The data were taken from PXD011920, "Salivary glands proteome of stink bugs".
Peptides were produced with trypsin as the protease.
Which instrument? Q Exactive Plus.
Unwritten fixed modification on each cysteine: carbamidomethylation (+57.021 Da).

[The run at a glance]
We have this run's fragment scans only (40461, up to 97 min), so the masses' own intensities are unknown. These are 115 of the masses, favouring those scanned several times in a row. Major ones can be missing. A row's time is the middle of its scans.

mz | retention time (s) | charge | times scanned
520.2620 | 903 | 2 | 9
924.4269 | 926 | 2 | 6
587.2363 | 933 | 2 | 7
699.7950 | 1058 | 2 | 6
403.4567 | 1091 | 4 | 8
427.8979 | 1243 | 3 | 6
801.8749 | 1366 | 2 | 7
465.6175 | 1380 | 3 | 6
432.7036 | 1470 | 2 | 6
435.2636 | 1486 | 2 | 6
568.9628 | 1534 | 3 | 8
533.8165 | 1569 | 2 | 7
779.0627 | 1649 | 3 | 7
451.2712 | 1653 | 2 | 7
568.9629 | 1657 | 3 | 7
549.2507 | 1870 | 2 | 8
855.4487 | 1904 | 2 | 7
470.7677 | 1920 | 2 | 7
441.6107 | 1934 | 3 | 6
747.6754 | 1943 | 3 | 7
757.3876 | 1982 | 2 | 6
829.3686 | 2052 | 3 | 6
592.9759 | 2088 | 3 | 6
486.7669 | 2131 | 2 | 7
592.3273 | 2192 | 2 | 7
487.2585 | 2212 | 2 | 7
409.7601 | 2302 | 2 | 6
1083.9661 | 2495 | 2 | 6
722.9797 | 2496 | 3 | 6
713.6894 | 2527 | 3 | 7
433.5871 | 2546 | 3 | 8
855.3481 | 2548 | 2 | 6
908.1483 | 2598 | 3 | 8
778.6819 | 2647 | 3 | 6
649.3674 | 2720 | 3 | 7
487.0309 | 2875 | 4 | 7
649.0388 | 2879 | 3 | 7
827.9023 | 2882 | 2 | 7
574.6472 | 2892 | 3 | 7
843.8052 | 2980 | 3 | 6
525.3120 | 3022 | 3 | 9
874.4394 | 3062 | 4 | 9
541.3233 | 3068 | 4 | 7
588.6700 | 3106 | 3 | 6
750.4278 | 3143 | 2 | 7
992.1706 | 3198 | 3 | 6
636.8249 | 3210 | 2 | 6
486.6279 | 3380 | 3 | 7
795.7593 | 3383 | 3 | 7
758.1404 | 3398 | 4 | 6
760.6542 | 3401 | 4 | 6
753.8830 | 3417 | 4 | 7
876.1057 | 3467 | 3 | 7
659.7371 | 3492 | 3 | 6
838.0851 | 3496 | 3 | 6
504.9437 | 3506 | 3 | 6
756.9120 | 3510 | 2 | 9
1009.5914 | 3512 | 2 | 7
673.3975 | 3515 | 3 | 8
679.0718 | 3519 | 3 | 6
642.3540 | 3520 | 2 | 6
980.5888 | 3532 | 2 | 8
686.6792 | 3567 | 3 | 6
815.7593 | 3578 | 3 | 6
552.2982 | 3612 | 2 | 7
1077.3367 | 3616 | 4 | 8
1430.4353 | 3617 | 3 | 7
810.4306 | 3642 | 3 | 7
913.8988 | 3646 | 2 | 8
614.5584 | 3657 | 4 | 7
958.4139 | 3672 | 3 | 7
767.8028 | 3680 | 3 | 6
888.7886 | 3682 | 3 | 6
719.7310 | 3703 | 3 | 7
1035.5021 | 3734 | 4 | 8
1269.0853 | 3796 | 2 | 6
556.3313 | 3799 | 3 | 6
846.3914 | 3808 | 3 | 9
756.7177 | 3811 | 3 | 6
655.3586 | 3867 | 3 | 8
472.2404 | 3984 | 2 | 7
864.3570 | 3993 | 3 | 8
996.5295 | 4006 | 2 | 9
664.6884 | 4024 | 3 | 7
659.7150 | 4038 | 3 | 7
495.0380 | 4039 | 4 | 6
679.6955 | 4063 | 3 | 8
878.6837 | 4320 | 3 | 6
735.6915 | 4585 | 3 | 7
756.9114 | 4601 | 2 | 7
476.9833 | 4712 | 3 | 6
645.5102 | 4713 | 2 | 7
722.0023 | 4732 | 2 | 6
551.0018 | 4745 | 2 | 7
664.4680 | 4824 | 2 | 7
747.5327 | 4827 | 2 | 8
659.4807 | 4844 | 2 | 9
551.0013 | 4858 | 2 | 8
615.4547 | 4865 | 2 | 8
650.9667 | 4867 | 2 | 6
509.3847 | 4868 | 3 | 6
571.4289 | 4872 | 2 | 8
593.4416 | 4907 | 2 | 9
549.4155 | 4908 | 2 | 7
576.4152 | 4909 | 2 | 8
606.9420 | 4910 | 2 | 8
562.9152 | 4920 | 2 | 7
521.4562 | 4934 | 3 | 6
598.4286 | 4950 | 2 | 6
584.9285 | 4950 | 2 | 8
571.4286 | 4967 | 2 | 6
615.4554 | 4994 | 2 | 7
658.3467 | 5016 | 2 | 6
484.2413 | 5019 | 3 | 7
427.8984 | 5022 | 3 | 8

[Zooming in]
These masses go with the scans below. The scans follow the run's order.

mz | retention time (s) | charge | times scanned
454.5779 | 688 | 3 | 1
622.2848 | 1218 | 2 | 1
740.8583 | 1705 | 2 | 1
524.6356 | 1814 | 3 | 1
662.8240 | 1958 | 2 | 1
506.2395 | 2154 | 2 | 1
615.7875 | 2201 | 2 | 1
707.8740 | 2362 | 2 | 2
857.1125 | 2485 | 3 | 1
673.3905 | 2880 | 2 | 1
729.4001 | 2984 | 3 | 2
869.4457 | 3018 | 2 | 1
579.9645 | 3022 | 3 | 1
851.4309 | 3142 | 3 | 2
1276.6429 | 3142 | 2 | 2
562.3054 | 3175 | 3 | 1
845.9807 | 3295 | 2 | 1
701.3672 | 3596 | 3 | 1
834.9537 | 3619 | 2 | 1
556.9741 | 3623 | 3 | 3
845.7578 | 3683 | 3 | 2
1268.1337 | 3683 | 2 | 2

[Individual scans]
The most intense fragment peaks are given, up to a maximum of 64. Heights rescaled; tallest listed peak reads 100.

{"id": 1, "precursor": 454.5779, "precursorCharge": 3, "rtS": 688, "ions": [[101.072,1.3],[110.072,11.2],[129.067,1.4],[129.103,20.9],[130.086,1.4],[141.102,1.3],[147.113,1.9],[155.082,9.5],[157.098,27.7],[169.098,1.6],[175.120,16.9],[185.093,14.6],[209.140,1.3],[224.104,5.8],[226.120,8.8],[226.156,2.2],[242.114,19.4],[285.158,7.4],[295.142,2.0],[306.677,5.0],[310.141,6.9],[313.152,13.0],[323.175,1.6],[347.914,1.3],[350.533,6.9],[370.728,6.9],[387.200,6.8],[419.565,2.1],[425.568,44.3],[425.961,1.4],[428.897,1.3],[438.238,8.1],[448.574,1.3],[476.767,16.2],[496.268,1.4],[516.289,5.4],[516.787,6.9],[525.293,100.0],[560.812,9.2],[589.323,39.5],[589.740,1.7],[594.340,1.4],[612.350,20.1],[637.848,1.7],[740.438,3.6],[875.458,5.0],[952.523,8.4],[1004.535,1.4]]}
Peak labels:
m/z 525.293: y9^2+
m/z 425.568: y12^3+
m/z 589.323: y11^2+
m/z 157.098: a2
m/z 612.350: y5
m/z 242.114: b3
m/z 175.120: y1
m/z 476.767: y8^2+
m/z 185.093: b2
m/z 313.152: b4
m/z 155.082: internal PG
m/z 560.812: y10^2+
m/z 226.120: internal PGA
m/z 952.523: y8
m/z 438.238: internal PPDK
m/z 285.158: a4
m/z 516.787: y9-18^2+ isotope
m/z 310.141: internal PPD
m/z 370.728: y6^2+
m/z 387.200: y3
m/z 224.104: b3-18
m/z 516.289: y9-18^2+
m/z 306.677: y5^2+
m/z 740.438: y6
m/z 226.156: internal KP
m/z 295.142: b4-18
m/z 637.848: y12^2+
m/z 323.175: internal PGAP
m/z 169.098: internal AP
m/z 129.067: internal GA
m/z 594.340: y5-18
m/z 101.072: internal GA-28
m/z 141.102: internal AP-28
m/z 448.574: p-18^3+
Hits:
1. SPGAPPDKPKPDR | 99%

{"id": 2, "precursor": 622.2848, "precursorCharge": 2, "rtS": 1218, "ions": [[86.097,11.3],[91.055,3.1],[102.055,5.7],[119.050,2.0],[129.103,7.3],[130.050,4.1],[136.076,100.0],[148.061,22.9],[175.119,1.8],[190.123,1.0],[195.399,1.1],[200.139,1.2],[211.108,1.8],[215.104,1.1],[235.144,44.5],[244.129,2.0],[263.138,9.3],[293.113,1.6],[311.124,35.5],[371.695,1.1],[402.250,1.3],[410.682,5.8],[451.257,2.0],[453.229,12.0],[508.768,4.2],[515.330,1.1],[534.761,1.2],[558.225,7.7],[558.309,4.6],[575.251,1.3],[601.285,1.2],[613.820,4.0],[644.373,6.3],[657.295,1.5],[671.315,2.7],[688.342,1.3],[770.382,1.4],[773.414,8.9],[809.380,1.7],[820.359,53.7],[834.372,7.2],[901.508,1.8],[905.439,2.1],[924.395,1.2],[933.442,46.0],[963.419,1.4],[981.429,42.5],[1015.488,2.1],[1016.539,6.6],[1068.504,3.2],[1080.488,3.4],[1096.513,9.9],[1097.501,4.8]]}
Peak labels:
m/z 136.076: immonium Y
m/z 820.359: b7
m/z 933.442: b8
m/z 235.144: a2
m/z 981.429: y8
m/z 311.124: y2
m/z 148.061: y1
m/z 86.097: immonium L/I
m/z 1096.513: b9
m/z 263.138: b2
m/z 410.682: b7^2+
m/z 102.055: immonium E
m/z 130.050: y1-18
m/z 1080.488: y9
m/z 1068.504: a9
m/z 809.380: y6
m/z 293.113: y2-18
m/z 963.419: y8-18
Hits:
1. YVGDRNDIYE | 99%

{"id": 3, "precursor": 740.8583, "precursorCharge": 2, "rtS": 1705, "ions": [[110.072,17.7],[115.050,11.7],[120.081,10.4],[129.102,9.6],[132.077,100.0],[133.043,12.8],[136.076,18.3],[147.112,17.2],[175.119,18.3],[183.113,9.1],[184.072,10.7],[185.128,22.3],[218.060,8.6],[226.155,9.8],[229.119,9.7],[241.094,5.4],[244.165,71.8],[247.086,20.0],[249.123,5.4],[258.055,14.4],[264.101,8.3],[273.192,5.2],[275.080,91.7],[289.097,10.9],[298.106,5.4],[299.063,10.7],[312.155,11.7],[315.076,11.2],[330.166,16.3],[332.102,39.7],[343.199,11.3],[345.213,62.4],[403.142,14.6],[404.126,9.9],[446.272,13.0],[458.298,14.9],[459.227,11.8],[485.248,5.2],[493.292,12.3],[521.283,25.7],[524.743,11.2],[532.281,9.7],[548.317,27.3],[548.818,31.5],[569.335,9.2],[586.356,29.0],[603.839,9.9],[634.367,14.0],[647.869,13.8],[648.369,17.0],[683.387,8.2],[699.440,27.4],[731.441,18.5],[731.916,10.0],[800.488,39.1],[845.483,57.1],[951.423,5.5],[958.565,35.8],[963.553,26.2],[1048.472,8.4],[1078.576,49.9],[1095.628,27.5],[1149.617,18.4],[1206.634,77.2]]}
Peak labels:
m/z 275.080: b2
m/z 1206.634: y11
m/z 244.165: y2
m/z 345.213: y3
m/z 1078.576: y9
m/z 332.102: b3
m/z 800.488: y7
m/z 586.356: y5
m/z 699.440: y6
m/z 963.553: y8
m/z 247.086: a2
m/z 1149.617: y10
m/z 136.076: immonium Y
m/z 147.112: y1
m/z 458.298: y4
m/z 403.142: b4
m/z 258.055: b2-17
m/z 133.043: immonium C(cam)
m/z 343.199: internal TLQ
m/z 315.076: b3-17
m/z 289.097: internal CGA
m/z 404.126: internal CGAD
m/z 226.155: y2-18
m/z 129.102: y1-18
m/z 218.060: internal CG
Hits:
1. NCGADYTLQITPK | 99%
Likely also present: IAAQHLNTAISALR, 2+, precursor 739.93. Ions: y1 175.119, b2 185.128, y4 446.272, b5 521.283, b6 634.367, y7 731.441, y8 845.483, y9 958.565, y10 1095.628

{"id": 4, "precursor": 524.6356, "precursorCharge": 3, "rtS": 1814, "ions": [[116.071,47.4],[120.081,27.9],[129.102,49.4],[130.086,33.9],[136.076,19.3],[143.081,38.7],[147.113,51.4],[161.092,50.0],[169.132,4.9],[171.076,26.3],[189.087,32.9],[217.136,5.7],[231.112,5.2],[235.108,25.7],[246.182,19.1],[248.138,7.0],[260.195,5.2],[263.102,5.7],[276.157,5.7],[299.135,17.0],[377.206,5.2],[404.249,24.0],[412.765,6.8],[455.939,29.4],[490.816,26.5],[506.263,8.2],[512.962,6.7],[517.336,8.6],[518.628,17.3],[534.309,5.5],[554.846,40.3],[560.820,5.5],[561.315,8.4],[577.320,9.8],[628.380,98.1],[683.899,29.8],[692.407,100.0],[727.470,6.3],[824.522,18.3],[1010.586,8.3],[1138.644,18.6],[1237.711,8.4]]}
Peak labels:
m/z 692.407: y12^2+
m/z 628.380: y11^2+
m/z 147.113: y1
m/z 161.092: a2
m/z 129.102: y1-18
m/z 554.846: y10^2+
m/z 130.086: y1-17
m/z 189.087: b2
m/z 683.899: y12-17^2+
m/z 120.081: immonium F
m/z 490.816: y9^2+
m/z 171.076: b2-18
m/z 404.249: y4
m/z 246.182: y2
m/z 824.522: y8
m/z 518.628: p-18^3+
m/z 299.135: b3-18
m/z 517.336: y5
m/z 412.765: y8^2+
m/z 727.470: y7
Hits:
1. STQFQRPPLISAVK | 99%

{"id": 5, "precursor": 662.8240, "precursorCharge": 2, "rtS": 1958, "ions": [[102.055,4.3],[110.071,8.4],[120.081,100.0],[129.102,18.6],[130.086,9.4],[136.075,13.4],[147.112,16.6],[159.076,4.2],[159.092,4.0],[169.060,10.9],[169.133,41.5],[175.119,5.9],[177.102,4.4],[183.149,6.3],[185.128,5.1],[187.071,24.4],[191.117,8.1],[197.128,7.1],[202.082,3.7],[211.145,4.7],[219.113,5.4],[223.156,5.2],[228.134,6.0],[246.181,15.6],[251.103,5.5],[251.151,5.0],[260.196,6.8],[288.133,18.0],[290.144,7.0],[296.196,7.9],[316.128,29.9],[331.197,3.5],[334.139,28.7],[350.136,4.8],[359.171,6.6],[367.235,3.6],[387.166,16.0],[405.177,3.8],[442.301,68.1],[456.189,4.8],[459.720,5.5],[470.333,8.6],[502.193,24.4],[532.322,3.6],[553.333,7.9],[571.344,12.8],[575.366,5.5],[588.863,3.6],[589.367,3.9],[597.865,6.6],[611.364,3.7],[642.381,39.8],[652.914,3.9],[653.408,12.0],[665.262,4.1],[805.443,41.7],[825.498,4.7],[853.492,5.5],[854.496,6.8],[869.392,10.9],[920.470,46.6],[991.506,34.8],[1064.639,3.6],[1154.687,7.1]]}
Peak labels:
m/z 120.081: immonium F
m/z 442.301: y4
m/z 920.470: y8
m/z 805.443: y7
m/z 169.133: internal PV-28
m/z 642.381: y6
m/z 991.506: y9
m/z 316.128: b3-18
m/z 334.139: b3
m/z 187.071: b2
m/z 502.193: b5-18
m/z 129.102: y1-18
m/z 147.112: y1
m/z 387.166: b4-18
m/z 246.181: y2
m/z 136.075: immonium Y
m/z 571.344: y5
m/z 169.060: b2-18
m/z 130.086: y1-17
m/z 191.117: internal FA-28
m/z 553.333: y5-18
m/z 296.196: internal PVV
m/z 197.128: internal PV
m/z 219.113: internal FA
m/z 350.136: internal ADY
m/z 102.055: a1
m/z 159.076: a2
m/z 665.262: b6-18
m/z 405.177: b4
Hits:
1. EGFADYAEPVVK | 99%

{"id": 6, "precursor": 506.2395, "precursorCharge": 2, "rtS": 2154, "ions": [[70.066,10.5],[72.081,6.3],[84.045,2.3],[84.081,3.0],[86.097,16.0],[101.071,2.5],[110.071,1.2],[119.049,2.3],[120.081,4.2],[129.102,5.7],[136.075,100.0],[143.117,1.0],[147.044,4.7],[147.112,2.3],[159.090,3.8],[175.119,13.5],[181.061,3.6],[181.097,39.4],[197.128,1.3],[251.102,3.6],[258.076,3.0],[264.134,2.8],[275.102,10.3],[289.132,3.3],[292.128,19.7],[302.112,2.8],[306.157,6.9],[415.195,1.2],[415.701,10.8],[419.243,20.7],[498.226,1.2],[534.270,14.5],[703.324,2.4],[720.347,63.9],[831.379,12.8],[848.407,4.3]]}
Peak labels:
m/z 136.075: immonium Y
m/z 720.347: y5
m/z 419.243: y3
m/z 292.128: b2
m/z 86.097: immonium L/I
m/z 534.270: y4
m/z 175.119: y1
m/z 831.379: y6-17
m/z 415.701: y6-18^2+
m/z 275.102: b2-17
m/z 306.157: y2
m/z 848.407: y6
m/z 159.090: immonium W
m/z 289.132: y2-17
m/z 302.112: internal WD
m/z 264.134: a2
m/z 101.071: immonium Q
m/z 703.324: y5-17
m/z 84.045: immonium Q-17
m/z 415.195: internal WDI
Hits:
1. YQWDIMR | 99%

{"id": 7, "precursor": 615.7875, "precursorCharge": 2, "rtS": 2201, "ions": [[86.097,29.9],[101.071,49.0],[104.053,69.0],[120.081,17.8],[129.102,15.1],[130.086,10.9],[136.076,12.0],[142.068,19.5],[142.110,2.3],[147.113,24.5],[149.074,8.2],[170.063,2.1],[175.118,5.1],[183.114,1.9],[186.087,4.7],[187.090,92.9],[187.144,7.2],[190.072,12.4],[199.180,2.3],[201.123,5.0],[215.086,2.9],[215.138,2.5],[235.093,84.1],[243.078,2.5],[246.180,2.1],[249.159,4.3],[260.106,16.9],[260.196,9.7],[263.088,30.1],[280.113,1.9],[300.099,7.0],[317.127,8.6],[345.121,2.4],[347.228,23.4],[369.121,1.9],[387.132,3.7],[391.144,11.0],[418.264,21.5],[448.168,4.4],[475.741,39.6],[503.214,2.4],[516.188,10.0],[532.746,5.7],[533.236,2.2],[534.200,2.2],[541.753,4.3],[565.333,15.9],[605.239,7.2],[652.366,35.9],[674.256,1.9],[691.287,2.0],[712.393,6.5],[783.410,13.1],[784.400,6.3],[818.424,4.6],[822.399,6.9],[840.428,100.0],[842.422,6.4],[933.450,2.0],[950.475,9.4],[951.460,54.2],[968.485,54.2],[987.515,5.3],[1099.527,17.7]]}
Peak labels:
m/z 840.428: y8
m/z 235.093: a2
m/z 104.053: immonium M
m/z 968.485: y9
m/z 951.460: y9-17
m/z 101.071: immonium Q
m/z 475.741: y9-18^2+
m/z 652.366: y6
m/z 263.088: b2
m/z 86.097: immonium L/I
m/z 147.113: y1
m/z 347.228: y3
m/z 418.264: y4
m/z 120.081: immonium F
m/z 1099.527: y10
m/z 260.106: internal MQ
m/z 565.333: y5
m/z 129.102: y1-18
m/z 783.410: y7
m/z 391.144: b3
m/z 130.086: y1-17
m/z 260.196: y2
m/z 950.475: y9-18
m/z 317.127: internal MQG
m/z 201.123: internal SL
m/z 186.087: internal QG
m/z 448.168: b4
m/z 541.753: y10-17^2+
m/z 183.114: internal SL-18
Hits:
1. MMQGMSFASLK | 99%

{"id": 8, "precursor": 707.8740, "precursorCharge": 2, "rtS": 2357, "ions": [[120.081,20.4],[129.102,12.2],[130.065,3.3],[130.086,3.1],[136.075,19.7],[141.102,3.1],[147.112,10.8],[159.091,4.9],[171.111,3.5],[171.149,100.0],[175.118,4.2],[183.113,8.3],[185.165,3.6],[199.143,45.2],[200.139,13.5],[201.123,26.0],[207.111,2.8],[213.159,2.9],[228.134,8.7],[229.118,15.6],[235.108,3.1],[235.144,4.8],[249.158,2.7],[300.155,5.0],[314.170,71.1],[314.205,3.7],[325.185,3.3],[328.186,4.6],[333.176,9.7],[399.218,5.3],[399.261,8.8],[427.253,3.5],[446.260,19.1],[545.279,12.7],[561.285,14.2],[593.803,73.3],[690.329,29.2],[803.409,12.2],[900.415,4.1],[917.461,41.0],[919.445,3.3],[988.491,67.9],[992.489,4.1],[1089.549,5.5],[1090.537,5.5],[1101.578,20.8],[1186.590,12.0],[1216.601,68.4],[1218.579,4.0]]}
Peak labels:
m/z 171.149: a2
m/z 314.170: b3
m/z 1216.601: y11
m/z 988.491: y9
m/z 199.143: b2
m/z 917.461: y8
m/z 690.329: y6
m/z 201.123: internal DI-28
m/z 1101.578: y10
m/z 446.260: y4
m/z 229.118: internal DI
m/z 561.285: y5
m/z 200.139: internal NI-28
m/z 803.409: y7
m/z 129.102: y1-18
m/z 147.112: y1
m/z 333.176: y3
m/z 399.261: a4
m/z 228.134: internal NI
m/z 300.155: internal DIA
m/z 328.186: internal VDI
m/z 171.111: internal LG
m/z 427.253: b4
m/z 130.086: y1-17
Hits:
1. VVDIANIEDLGEK | 99%

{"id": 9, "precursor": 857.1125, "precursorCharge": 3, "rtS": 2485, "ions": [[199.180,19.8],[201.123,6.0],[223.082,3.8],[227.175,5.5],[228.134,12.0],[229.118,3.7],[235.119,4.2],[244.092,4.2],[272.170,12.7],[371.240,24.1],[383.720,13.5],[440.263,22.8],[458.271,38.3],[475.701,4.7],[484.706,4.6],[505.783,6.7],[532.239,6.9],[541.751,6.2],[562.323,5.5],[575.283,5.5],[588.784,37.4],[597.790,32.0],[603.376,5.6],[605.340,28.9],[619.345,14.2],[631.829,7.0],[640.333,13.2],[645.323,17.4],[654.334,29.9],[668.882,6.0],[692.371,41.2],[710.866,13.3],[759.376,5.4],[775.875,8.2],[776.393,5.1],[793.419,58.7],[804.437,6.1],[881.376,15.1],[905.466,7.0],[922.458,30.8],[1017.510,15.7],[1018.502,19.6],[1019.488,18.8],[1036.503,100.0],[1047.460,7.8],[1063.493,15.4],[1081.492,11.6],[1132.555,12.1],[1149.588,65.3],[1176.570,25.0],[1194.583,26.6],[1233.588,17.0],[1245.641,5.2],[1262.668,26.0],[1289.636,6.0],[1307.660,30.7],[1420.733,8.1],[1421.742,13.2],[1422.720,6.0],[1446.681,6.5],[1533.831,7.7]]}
Peak labels:
m/z 1036.503: y9
m/z 1149.588: y10
m/z 793.419: y7
m/z 692.371: y6
m/z 458.271: y4
m/z 588.784: b12-18^2+
m/z 597.790: b12^2+
m/z 922.458: y8
m/z 1307.660: b13
m/z 654.334: b13^2+
m/z 605.340: y5
m/z 1194.583: b12
m/z 1262.668: y11
m/z 1176.570: b12-18
m/z 371.240: y3
m/z 440.263: y4-18
m/z 199.180: a2
m/z 1018.502: y9-18
m/z 1019.488: y9-17
m/z 645.323: b13-18^2+
m/z 710.866: b14^2+
m/z 1421.742: b14 isotope
m/z 1132.555: y10-17
m/z 228.134: internal LN
m/z 1420.733: b14
m/z 1533.831: b15
m/z 631.829: y11^2+
m/z 804.437: b8
m/z 201.123: internal SL
m/z 1289.636: b13-18
m/z 227.175: b2
m/z 1245.641: y11-17
m/z 776.393: y7-17
m/z 244.092: internal NE
m/z 235.119: internal PH
Hits:
1. LLPHQSGATSDSLLLNETSFSPVR | 99%

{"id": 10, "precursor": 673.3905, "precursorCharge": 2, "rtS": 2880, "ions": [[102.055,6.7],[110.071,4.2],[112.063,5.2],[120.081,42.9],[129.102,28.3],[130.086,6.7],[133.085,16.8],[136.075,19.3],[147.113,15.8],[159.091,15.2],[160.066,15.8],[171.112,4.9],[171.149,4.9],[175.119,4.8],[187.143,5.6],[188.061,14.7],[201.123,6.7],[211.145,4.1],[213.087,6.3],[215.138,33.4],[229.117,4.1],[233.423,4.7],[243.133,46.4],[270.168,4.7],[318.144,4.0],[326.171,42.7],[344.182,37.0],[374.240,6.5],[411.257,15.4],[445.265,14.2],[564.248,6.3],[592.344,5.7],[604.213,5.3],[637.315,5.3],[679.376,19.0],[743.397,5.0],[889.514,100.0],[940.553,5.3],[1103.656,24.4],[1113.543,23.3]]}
Peak labels:
m/z 889.514: y8
m/z 243.133: b2
m/z 120.081: immonium F
m/z 326.171: b3-18
m/z 344.182: b3
m/z 215.138: a2
m/z 129.102: y1-18
m/z 1103.656: y10
m/z 679.376: y6
m/z 147.113: y1
m/z 411.257: internal LPLS
m/z 445.265: y8^2+
m/z 130.086: y1-17
m/z 201.123: internal LS
m/z 102.055: immonium E
m/z 374.240: y3
m/z 592.344: y5
m/z 211.145: internal LP
Hits:
1. IETLPLSFANLK | 99%

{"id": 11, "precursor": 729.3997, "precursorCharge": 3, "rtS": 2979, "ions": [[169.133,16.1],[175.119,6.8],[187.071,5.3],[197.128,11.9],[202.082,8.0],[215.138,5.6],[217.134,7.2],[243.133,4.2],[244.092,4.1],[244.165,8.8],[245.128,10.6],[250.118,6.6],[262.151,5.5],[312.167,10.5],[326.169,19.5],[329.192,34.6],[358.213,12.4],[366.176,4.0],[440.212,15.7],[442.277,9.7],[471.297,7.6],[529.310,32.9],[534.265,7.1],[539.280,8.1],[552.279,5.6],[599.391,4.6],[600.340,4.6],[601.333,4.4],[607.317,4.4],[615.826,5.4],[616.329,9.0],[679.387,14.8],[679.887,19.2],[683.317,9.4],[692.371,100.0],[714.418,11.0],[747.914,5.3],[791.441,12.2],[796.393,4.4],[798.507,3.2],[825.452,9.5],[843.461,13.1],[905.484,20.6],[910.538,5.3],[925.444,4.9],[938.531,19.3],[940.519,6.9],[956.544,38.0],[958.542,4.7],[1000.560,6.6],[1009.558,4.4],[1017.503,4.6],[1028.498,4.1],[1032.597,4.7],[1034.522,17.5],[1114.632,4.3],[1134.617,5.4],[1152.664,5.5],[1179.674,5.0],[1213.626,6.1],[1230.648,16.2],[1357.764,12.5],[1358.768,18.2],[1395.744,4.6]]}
Peak labels:
m/z 692.371: y6
m/z 956.544: b8
m/z 329.192: y3
m/z 529.310: y5
m/z 905.484: y8
m/z 326.169: internal PVE
m/z 938.531: b8-18
m/z 1034.522: y9
m/z 1230.648: y11
m/z 169.133: internal PV-28
m/z 440.212: internal PVEN
m/z 843.461: b7
m/z 358.213: internal PFL
m/z 791.441: y7
m/z 197.128: internal PV
m/z 245.128: internal PF
m/z 312.167: y3-17
m/z 442.277: y4
m/z 825.452: b7-18
m/z 539.280: internal PVENV
m/z 471.297: internal PFLL
m/z 217.134: internal PF-28
m/z 175.119: y1
m/z 1213.626: y11-17
m/z 215.138: a2
m/z 1152.664: b10
m/z 615.826: y11^2+
m/z 747.914: b13^2+
m/z 1395.744: b12
m/z 1017.503: y9-17
m/z 607.317: y11-17^2+
m/z 243.133: b2
m/z 244.092: internal EN
Hits:
1. ELDKPFLLPVENVYSIPGR | 99%

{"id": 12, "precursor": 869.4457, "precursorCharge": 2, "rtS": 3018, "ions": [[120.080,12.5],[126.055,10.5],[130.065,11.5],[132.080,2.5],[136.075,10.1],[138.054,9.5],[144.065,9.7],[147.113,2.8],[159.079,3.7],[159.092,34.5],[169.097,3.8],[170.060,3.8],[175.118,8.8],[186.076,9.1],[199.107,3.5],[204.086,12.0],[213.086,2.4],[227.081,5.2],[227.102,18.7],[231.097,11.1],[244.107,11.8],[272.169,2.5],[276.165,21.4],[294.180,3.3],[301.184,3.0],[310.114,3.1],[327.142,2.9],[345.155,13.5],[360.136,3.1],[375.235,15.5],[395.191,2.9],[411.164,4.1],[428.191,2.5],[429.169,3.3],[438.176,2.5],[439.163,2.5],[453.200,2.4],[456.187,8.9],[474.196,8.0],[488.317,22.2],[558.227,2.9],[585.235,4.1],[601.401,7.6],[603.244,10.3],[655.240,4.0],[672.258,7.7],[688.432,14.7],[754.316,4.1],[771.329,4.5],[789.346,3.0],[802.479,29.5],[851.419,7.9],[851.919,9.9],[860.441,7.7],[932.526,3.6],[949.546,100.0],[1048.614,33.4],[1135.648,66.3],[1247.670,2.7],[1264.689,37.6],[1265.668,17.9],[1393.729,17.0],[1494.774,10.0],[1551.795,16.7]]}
Peak labels:
m/z 949.546: y8
m/z 1135.648: y10
m/z 1264.689: y11
m/z 159.092: immonium W
m/z 1048.614: y9
m/z 802.479: y7
m/z 488.317: y4
m/z 276.165: y2
m/z 1393.729: y12
m/z 1551.795: y14
m/z 375.235: y3
m/z 688.432: y6
m/z 345.155: b3
m/z 120.080: immonium F
m/z 244.107: b2
m/z 231.097: internal TE
m/z 603.244: b5
m/z 1494.774: y13
m/z 456.187: b4-18
m/z 175.118: y1
m/z 474.196: b4
m/z 860.441: p-18^2+
m/z 672.258: b6-18
m/z 601.401: y5
m/z 771.329: b7-18
m/z 585.235: b5-18
m/z 932.526: y8-17
m/z 789.346: b7
m/z 327.142: b3-18
m/z 1247.670: y11-17
m/z 213.086: internal TE-18
Hits:
1. WGTEESVFNSILVTR | 99%

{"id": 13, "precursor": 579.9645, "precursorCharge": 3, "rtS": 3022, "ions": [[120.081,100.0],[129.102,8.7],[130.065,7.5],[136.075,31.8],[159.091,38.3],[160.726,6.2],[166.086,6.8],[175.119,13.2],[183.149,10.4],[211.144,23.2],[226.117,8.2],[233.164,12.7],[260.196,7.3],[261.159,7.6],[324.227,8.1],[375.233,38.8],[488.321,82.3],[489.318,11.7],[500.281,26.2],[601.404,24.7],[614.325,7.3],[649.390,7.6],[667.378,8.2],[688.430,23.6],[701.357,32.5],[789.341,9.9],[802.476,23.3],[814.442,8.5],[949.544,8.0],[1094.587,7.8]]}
Same neutral mass as scan 12, in a different charge state and at about the same time. The peaks in common include that scan's b7, y1, y3, y4, y5, y6, y7 and y8.
Peak labels:
m/z 120.081: immonium F
m/z 488.321: y4
m/z 375.233: y3
m/z 159.091: immonium W
m/z 601.404: y5
m/z 688.430: y6
m/z 802.476: y7
m/z 175.119: y1
m/z 789.341: b7
m/z 949.544: y8
Hits:
1. WGTEESVFNSILVTR | 99%

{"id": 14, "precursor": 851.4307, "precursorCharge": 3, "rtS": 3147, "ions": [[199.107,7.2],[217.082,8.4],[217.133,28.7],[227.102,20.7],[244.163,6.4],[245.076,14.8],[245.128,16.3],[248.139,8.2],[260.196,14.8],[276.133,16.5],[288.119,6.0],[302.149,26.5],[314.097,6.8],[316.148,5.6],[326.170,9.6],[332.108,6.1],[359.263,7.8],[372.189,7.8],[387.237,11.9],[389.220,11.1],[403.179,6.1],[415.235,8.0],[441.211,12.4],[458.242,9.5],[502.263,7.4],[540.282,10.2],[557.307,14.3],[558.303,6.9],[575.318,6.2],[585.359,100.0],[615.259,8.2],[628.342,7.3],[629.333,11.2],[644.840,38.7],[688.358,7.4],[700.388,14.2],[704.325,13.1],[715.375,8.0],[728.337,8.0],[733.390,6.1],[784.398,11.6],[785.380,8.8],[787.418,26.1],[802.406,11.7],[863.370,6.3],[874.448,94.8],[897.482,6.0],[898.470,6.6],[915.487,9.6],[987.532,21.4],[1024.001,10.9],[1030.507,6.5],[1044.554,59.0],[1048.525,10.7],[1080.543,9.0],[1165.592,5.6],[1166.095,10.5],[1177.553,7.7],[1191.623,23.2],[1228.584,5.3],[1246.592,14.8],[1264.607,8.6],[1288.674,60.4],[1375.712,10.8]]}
Peak labels:
m/z 585.359: y5
m/z 874.448: y8
m/z 1288.674: y12
m/z 1044.554: y10
m/z 644.840: y12^2+
m/z 217.133: internal PF-28
m/z 302.149: internal PFG
m/z 787.418: y7
m/z 1191.623: y11
m/z 987.532: y9
m/z 227.102: internal PE
m/z 276.133: b2
m/z 245.128: internal PF
m/z 260.196: y2
m/z 245.076: internal DE
m/z 1246.592: b12-18
m/z 557.307: b5-18
m/z 700.388: y6
m/z 802.406: b8-18
m/z 629.333: b6-17
m/z 389.220: b3
m/z 1375.712: y13
m/z 1048.525: b10
m/z 326.170: internal PEV
m/z 915.487: b9-18
m/z 458.242: b4-18
m/z 1264.607: b12
m/z 217.082: internal ES
m/z 248.139: a2
m/z 415.235: internal PFGI
m/z 715.375: b7-18
m/z 359.263: y3
m/z 372.189: b3-17
m/z 688.358: y13^2+
m/z 502.263: internal PFGIS
m/z 628.342: b6-18
m/z 199.107: internal PE-28
m/z 314.097: internal DES-18
m/z 1030.507: b10-18
m/z 575.318: b5
m/z 332.108: internal DES
m/z 403.179: internal SSID
m/z 733.390: b7
m/z 316.148: internal SID
Hits:
1. QFISVASSIDESPFGISSDPEVLK | 99%

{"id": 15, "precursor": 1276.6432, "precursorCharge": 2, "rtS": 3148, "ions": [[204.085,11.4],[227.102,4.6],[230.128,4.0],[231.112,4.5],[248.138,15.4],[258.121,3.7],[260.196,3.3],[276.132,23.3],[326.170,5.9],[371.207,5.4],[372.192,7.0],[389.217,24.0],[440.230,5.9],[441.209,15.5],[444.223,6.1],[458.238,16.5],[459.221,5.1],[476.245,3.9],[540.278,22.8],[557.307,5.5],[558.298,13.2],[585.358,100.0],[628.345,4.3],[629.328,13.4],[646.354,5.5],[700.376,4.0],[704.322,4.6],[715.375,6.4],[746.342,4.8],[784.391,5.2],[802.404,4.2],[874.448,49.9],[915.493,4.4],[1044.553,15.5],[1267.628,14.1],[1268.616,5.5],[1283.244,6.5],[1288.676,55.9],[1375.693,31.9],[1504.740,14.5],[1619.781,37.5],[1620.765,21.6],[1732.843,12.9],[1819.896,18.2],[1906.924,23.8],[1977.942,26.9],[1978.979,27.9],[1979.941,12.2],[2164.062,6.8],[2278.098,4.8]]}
Same neutral mass as scan 14, in a different charge state and at about the same time. Recurring here: scan 14's b3, y2, y5, y6, y8, y10, y12 and y13.
Peak labels:
m/z 585.358: y5
m/z 1288.676: y12
m/z 874.448: y8
m/z 1619.781: y15
m/z 1375.693: y13
m/z 1977.942: y19
m/z 389.217: b3
m/z 1906.924: y18
m/z 276.132: b2
m/z 1819.896: y17
m/z 458.238: b4-18
m/z 1044.553: y10
m/z 248.138: a2
m/z 1504.740: y14
m/z 1267.628: p-18^2+
m/z 629.328: b6-17
m/z 558.298: b5-17
m/z 1732.843: y16
m/z 372.192: b3-17
m/z 2164.062: y21
m/z 715.375: b7-18
m/z 326.170: internal PEV
m/z 646.354: b6
m/z 557.307: b5-18
m/z 371.207: b3-18
m/z 459.221: b4-17
m/z 227.102: internal PE
m/z 915.493: b9-18
m/z 628.345: b6-18
m/z 802.404: b8-18
m/z 700.376: y6
m/z 476.245: b4
m/z 258.121: b2-18
m/z 260.196: y2
Hits:
1. QFISVASSIDESPFGISSDPEVLK | 99%

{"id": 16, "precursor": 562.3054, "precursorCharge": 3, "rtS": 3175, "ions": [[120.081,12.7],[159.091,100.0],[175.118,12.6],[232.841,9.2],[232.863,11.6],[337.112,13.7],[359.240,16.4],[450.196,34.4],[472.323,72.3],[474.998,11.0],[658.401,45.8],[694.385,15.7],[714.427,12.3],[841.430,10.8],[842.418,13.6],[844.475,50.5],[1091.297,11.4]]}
Peak labels:
m/z 159.091: immonium W
m/z 472.323: y4
m/z 844.475: y6
m/z 658.401: y5
m/z 359.240: y3
m/z 694.385: b7
m/z 175.118: y1
m/z 841.430: b8
Hits:
1. SVHSIGLM[Oxidation]WWLLAR | 90%

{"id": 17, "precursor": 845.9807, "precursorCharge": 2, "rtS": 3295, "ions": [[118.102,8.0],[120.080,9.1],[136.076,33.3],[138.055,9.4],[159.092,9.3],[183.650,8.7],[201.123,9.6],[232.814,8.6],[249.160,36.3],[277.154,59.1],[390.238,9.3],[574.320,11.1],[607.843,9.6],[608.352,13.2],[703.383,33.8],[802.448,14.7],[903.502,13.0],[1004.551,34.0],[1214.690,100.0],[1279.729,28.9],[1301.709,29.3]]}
Peak labels:
m/z 1214.690: y11
m/z 277.154: b2
m/z 249.160: a2
m/z 1004.551: y9
m/z 703.383: y6
m/z 136.076: immonium Y
m/z 1301.709: y12
m/z 802.448: y7
m/z 903.502: y8
m/z 574.320: b5
m/z 201.123: internal LS
m/z 607.843: y11^2+
m/z 390.238: b3
m/z 120.080: immonium F
Hits:
1. LYLSPLTTVGNLPFR | 99%

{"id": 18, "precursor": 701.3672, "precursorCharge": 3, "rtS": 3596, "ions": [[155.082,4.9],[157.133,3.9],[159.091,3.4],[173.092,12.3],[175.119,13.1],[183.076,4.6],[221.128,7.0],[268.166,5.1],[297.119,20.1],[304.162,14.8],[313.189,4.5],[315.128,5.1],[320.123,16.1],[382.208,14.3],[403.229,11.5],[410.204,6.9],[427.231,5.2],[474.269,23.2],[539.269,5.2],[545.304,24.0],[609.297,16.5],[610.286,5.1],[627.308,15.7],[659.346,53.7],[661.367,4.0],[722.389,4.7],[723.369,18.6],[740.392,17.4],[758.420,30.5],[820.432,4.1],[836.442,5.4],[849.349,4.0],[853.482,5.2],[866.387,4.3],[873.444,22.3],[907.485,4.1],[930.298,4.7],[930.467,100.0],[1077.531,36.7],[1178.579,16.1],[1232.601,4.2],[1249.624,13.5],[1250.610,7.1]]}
Peak labels:
m/z 930.467: y9
m/z 659.346: y6
m/z 1077.531: y10
m/z 758.420: y7
m/z 545.304: y5
m/z 474.269: y4
m/z 873.444: y8
m/z 297.119: b3-18
m/z 723.369: b7-17
m/z 740.392: b7
m/z 609.297: b6-18
m/z 1178.579: y11
m/z 320.123: internal FGD
m/z 627.308: b6
m/z 304.162: y2
m/z 1249.624: y12
m/z 175.119: y1
m/z 173.092: a2
m/z 403.229: y3
m/z 410.204: b4-18
m/z 836.442: b8-17
m/z 427.231: internal ANIQ
m/z 539.269: y10^2+
m/z 853.482: b8
m/z 315.128: b3
m/z 610.286: b6-17
m/z 722.389: b7-18
m/z 183.076: b2-18
m/z 313.189: internal IQA
m/z 1232.601: y12-17
m/z 907.485: b9-17
Hits:
1. EANIQALIATFGDVNAAVER | 99%

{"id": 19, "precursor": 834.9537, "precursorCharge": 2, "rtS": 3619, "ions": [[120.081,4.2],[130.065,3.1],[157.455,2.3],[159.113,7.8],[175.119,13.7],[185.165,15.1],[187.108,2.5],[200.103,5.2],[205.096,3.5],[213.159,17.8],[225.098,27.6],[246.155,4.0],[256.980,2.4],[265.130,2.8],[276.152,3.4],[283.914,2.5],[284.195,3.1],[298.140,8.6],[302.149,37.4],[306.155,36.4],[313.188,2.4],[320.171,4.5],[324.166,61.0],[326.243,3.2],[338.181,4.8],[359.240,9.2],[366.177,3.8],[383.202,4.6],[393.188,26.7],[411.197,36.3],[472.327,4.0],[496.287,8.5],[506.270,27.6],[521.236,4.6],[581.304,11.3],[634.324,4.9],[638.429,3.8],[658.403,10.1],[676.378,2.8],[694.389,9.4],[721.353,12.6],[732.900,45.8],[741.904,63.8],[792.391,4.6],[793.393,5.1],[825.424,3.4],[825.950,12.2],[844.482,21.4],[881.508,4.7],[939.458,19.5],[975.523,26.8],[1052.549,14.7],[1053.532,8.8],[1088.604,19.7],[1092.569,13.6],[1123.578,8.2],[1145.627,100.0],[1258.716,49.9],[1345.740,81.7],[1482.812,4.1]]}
Against scan 16, this peptide measures about 16.00 Da lighter. Shared peaks include scan 16's b7, y1, y3, y4, y5 and y6. Moved by the same mass: that scan's b8 to 825.424.
Peak labels:
m/z 1145.627: y9
m/z 1345.740: y11
m/z 741.904: y12^2+
m/z 324.166: b3
m/z 1258.716: y10
m/z 732.900: y12-18^2+
m/z 306.155: b3-18
m/z 411.197: b4
m/z 225.098: internal HS
m/z 506.270: b5-18
m/z 975.523: y7
m/z 393.188: b4-18
m/z 844.482: y6
m/z 1088.604: y8
m/z 175.119: y1
m/z 825.950: p-18^2+
m/z 581.304: b6
m/z 658.403: y5
m/z 694.389: b7
m/z 359.240: y3
m/z 159.113: a2
m/z 338.181: internal HSI
m/z 383.202: a4
m/z 320.171: internal HSI-18
m/z 1482.812: y12
m/z 246.155: y2
m/z 472.327: y4
m/z 825.424: b8
m/z 284.195: internal IGL
m/z 676.378: b7-18
m/z 187.108: b2
Hits:
1. SVHSIGLMWWLLAR | 99%

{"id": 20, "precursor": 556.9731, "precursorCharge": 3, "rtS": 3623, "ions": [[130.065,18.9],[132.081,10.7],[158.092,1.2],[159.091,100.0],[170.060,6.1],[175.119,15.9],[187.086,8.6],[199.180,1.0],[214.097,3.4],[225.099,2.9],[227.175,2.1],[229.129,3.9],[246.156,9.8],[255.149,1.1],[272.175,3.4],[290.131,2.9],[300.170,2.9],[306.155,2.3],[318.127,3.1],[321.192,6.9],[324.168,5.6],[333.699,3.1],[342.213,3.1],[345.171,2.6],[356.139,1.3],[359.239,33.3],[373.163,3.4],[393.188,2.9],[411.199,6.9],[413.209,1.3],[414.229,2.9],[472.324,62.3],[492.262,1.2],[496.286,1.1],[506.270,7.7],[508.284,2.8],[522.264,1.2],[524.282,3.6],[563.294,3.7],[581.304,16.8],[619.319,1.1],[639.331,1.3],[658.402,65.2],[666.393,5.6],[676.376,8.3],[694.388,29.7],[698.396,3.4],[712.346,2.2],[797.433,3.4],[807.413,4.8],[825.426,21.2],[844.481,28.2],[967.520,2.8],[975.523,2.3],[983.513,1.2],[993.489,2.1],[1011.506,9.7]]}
Same neutral mass as scan 19, at another charge and at about the same time. Recurring here: scan 19's b8, y1, y2, y3, y4, y5, y6 and y7.
Peak labels:
m/z 159.091: immonium W
m/z 658.402: y5
m/z 472.324: y4
m/z 359.239: y3
m/z 694.388: b7
m/z 844.481: y6
m/z 825.426: b8
m/z 581.304: b6
m/z 175.119: y1
m/z 246.156: y2
m/z 1011.506: b9
m/z 676.376: b7-18
m/z 506.270: b5-18
m/z 411.199: b4
m/z 321.192: y5-17^2+
m/z 666.393: a7
m/z 324.168: b3
m/z 807.413: b8-18
m/z 229.129: y2-17
m/z 563.294: b6-18
m/z 524.282: b5
m/z 797.433: a8
m/z 373.163: internal WW
m/z 272.175: internal WL-28
m/z 318.127: internal MW
m/z 342.213: y3-17
m/z 393.188: b4-18
m/z 300.170: internal WL
m/z 414.229: y6-17^2+
m/z 290.131: internal MW-28
m/z 225.099: internal HS
m/z 345.171: internal WW-28
m/z 306.155: b3-18
m/z 975.523: y7
m/z 993.489: b9-18
m/z 227.175: internal LL
m/z 983.513: a9
m/z 158.092: y1-17
m/z 496.286: a5
m/z 199.180: internal LL-28
Hits:
1. SVHSIGLMWWLLAR | 99%

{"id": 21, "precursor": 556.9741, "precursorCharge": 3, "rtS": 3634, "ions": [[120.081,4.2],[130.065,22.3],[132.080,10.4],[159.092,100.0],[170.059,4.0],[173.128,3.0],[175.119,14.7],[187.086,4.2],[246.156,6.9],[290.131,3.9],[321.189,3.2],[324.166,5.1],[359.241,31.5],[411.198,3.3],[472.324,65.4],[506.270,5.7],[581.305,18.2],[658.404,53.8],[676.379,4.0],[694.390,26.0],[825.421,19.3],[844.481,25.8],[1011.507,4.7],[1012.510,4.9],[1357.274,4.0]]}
Same precursor as scan 20 and at about the same time. The peaks in common include scan 20's b8, b9, y1, y2, y3, y4, y5 and y6.
Peak labels:
m/z 159.092: immonium W
m/z 472.324: y4
m/z 658.404: y5
m/z 359.241: y3
m/z 694.390: b7
m/z 844.481: y6
m/z 825.421: b8
m/z 581.305: b6
m/z 175.119: y1
m/z 246.156: y2
m/z 506.270: b5-18
m/z 324.166: b3
m/z 1012.510: b9 isotope
m/z 1011.507: b9
m/z 676.379: b7-18
m/z 411.198: b4
m/z 321.189: y5-17^2+
Hits:
1. SVHSIGLMWWLLAR | 99%

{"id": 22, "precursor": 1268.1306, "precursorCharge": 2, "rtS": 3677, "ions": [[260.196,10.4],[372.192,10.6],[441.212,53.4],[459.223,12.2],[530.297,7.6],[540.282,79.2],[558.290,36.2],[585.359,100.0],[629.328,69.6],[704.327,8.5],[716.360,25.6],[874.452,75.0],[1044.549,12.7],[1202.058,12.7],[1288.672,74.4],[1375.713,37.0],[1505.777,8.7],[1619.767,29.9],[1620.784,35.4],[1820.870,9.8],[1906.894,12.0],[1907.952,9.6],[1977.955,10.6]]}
Against scan 14, the neutral mass is about 17.02 Da lighter. Shared peaks include scan 14's y2, y5, y8, y10, y12 and y13. Moved by the same mass: scan 14's b3 to 372.192, b5 to 558.290, b7 to 716.360.
Peak labels:
m/z 585.359: y5
m/z 540.282: b5-18
m/z 874.452: y8
m/z 1288.672: y12
m/z 629.328: b6
m/z 441.212: b4-18
m/z 1375.713: y13
m/z 558.290: b5
m/z 1620.784: y15 isotope
m/z 1619.767: y15
m/z 716.360: b7
m/z 1044.549: y10
m/z 459.223: b4
m/z 372.192: b3
m/z 1977.955: y19
m/z 260.196: y2
m/z 530.297: a5
Hits:
1. [Gln->pyro-Glu]-QFISVASSIDESPFGISSDPEVLK | 99%

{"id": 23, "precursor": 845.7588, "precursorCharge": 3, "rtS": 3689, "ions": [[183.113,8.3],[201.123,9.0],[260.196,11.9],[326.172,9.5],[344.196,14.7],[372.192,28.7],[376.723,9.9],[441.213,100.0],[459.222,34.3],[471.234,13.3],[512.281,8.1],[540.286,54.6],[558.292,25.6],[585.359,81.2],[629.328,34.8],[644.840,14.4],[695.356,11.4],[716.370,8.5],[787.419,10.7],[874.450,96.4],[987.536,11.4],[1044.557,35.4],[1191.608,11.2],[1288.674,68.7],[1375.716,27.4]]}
The same neutral mass as scan 22, at another charge and at about the same time. Recurring here: scan 22's b5, b6, y2, y5, y8, y10, y12 and y13.
Peak labels:
m/z 441.213: b4-18
m/z 874.450: y8
m/z 585.359: y5
m/z 1288.674: y12
m/z 540.286: b5-18
m/z 1044.557: y10
m/z 629.328: b6
m/z 459.222: b4
m/z 372.192: b3
m/z 1375.716: y13
m/z 558.292: b5
m/z 344.196: a3
m/z 644.840: y12^2+
m/z 260.196: y2
m/z 987.536: y9
m/z 787.419: y7
m/z 326.172: internal PEV
m/z 201.123: internal IS
m/z 183.113: internal IS-18
Hits:
1. [Gln->pyro-Glu]-QFISVASSIDESPFGISSDPEVLK | 99%

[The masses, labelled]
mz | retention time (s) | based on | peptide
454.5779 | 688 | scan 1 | SPGAPPDKPKPDR
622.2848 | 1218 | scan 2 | YVGDRNDIYE
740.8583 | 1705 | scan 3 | NCGADYTLQITPK
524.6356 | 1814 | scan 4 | STQFQRPPLISAVK
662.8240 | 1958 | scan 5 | EGFADYAEPVVK
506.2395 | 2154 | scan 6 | YQWDIMR
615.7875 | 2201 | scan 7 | MMQGMSFASLK
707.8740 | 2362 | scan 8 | VVDIANIEDLGEK
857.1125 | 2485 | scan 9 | LLPHQSGATSDSLLLNETSFSPVR
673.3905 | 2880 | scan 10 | IETLPLSFANLK
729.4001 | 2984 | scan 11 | ELDKPFLLPVENVYSIPGR
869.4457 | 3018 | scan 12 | WGTEESVFNSILVTR
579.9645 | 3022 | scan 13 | WGTEESVFNSILVTR
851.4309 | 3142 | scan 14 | QFISVASSIDESPFGISSDPEVLK
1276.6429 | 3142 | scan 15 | QFISVASSIDESPFGISSDPEVLK
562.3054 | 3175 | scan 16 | SVHSIGLM[Oxidation]WWLLAR
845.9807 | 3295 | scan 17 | LYLSPLTTVGNLPFR
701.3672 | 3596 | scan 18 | EANIQALIATFGDVNAAVER
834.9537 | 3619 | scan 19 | SVHSIGLMWWLLAR
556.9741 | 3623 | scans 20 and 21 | SVHSIGLMWWLLAR
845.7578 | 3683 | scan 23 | [Gln->pyro-Glu]-QFISVASSIDESPFGISSDPEVLK
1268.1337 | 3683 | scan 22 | [Gln->pyro-Glu]-QFISVASSIDESPFGISSDPEVLK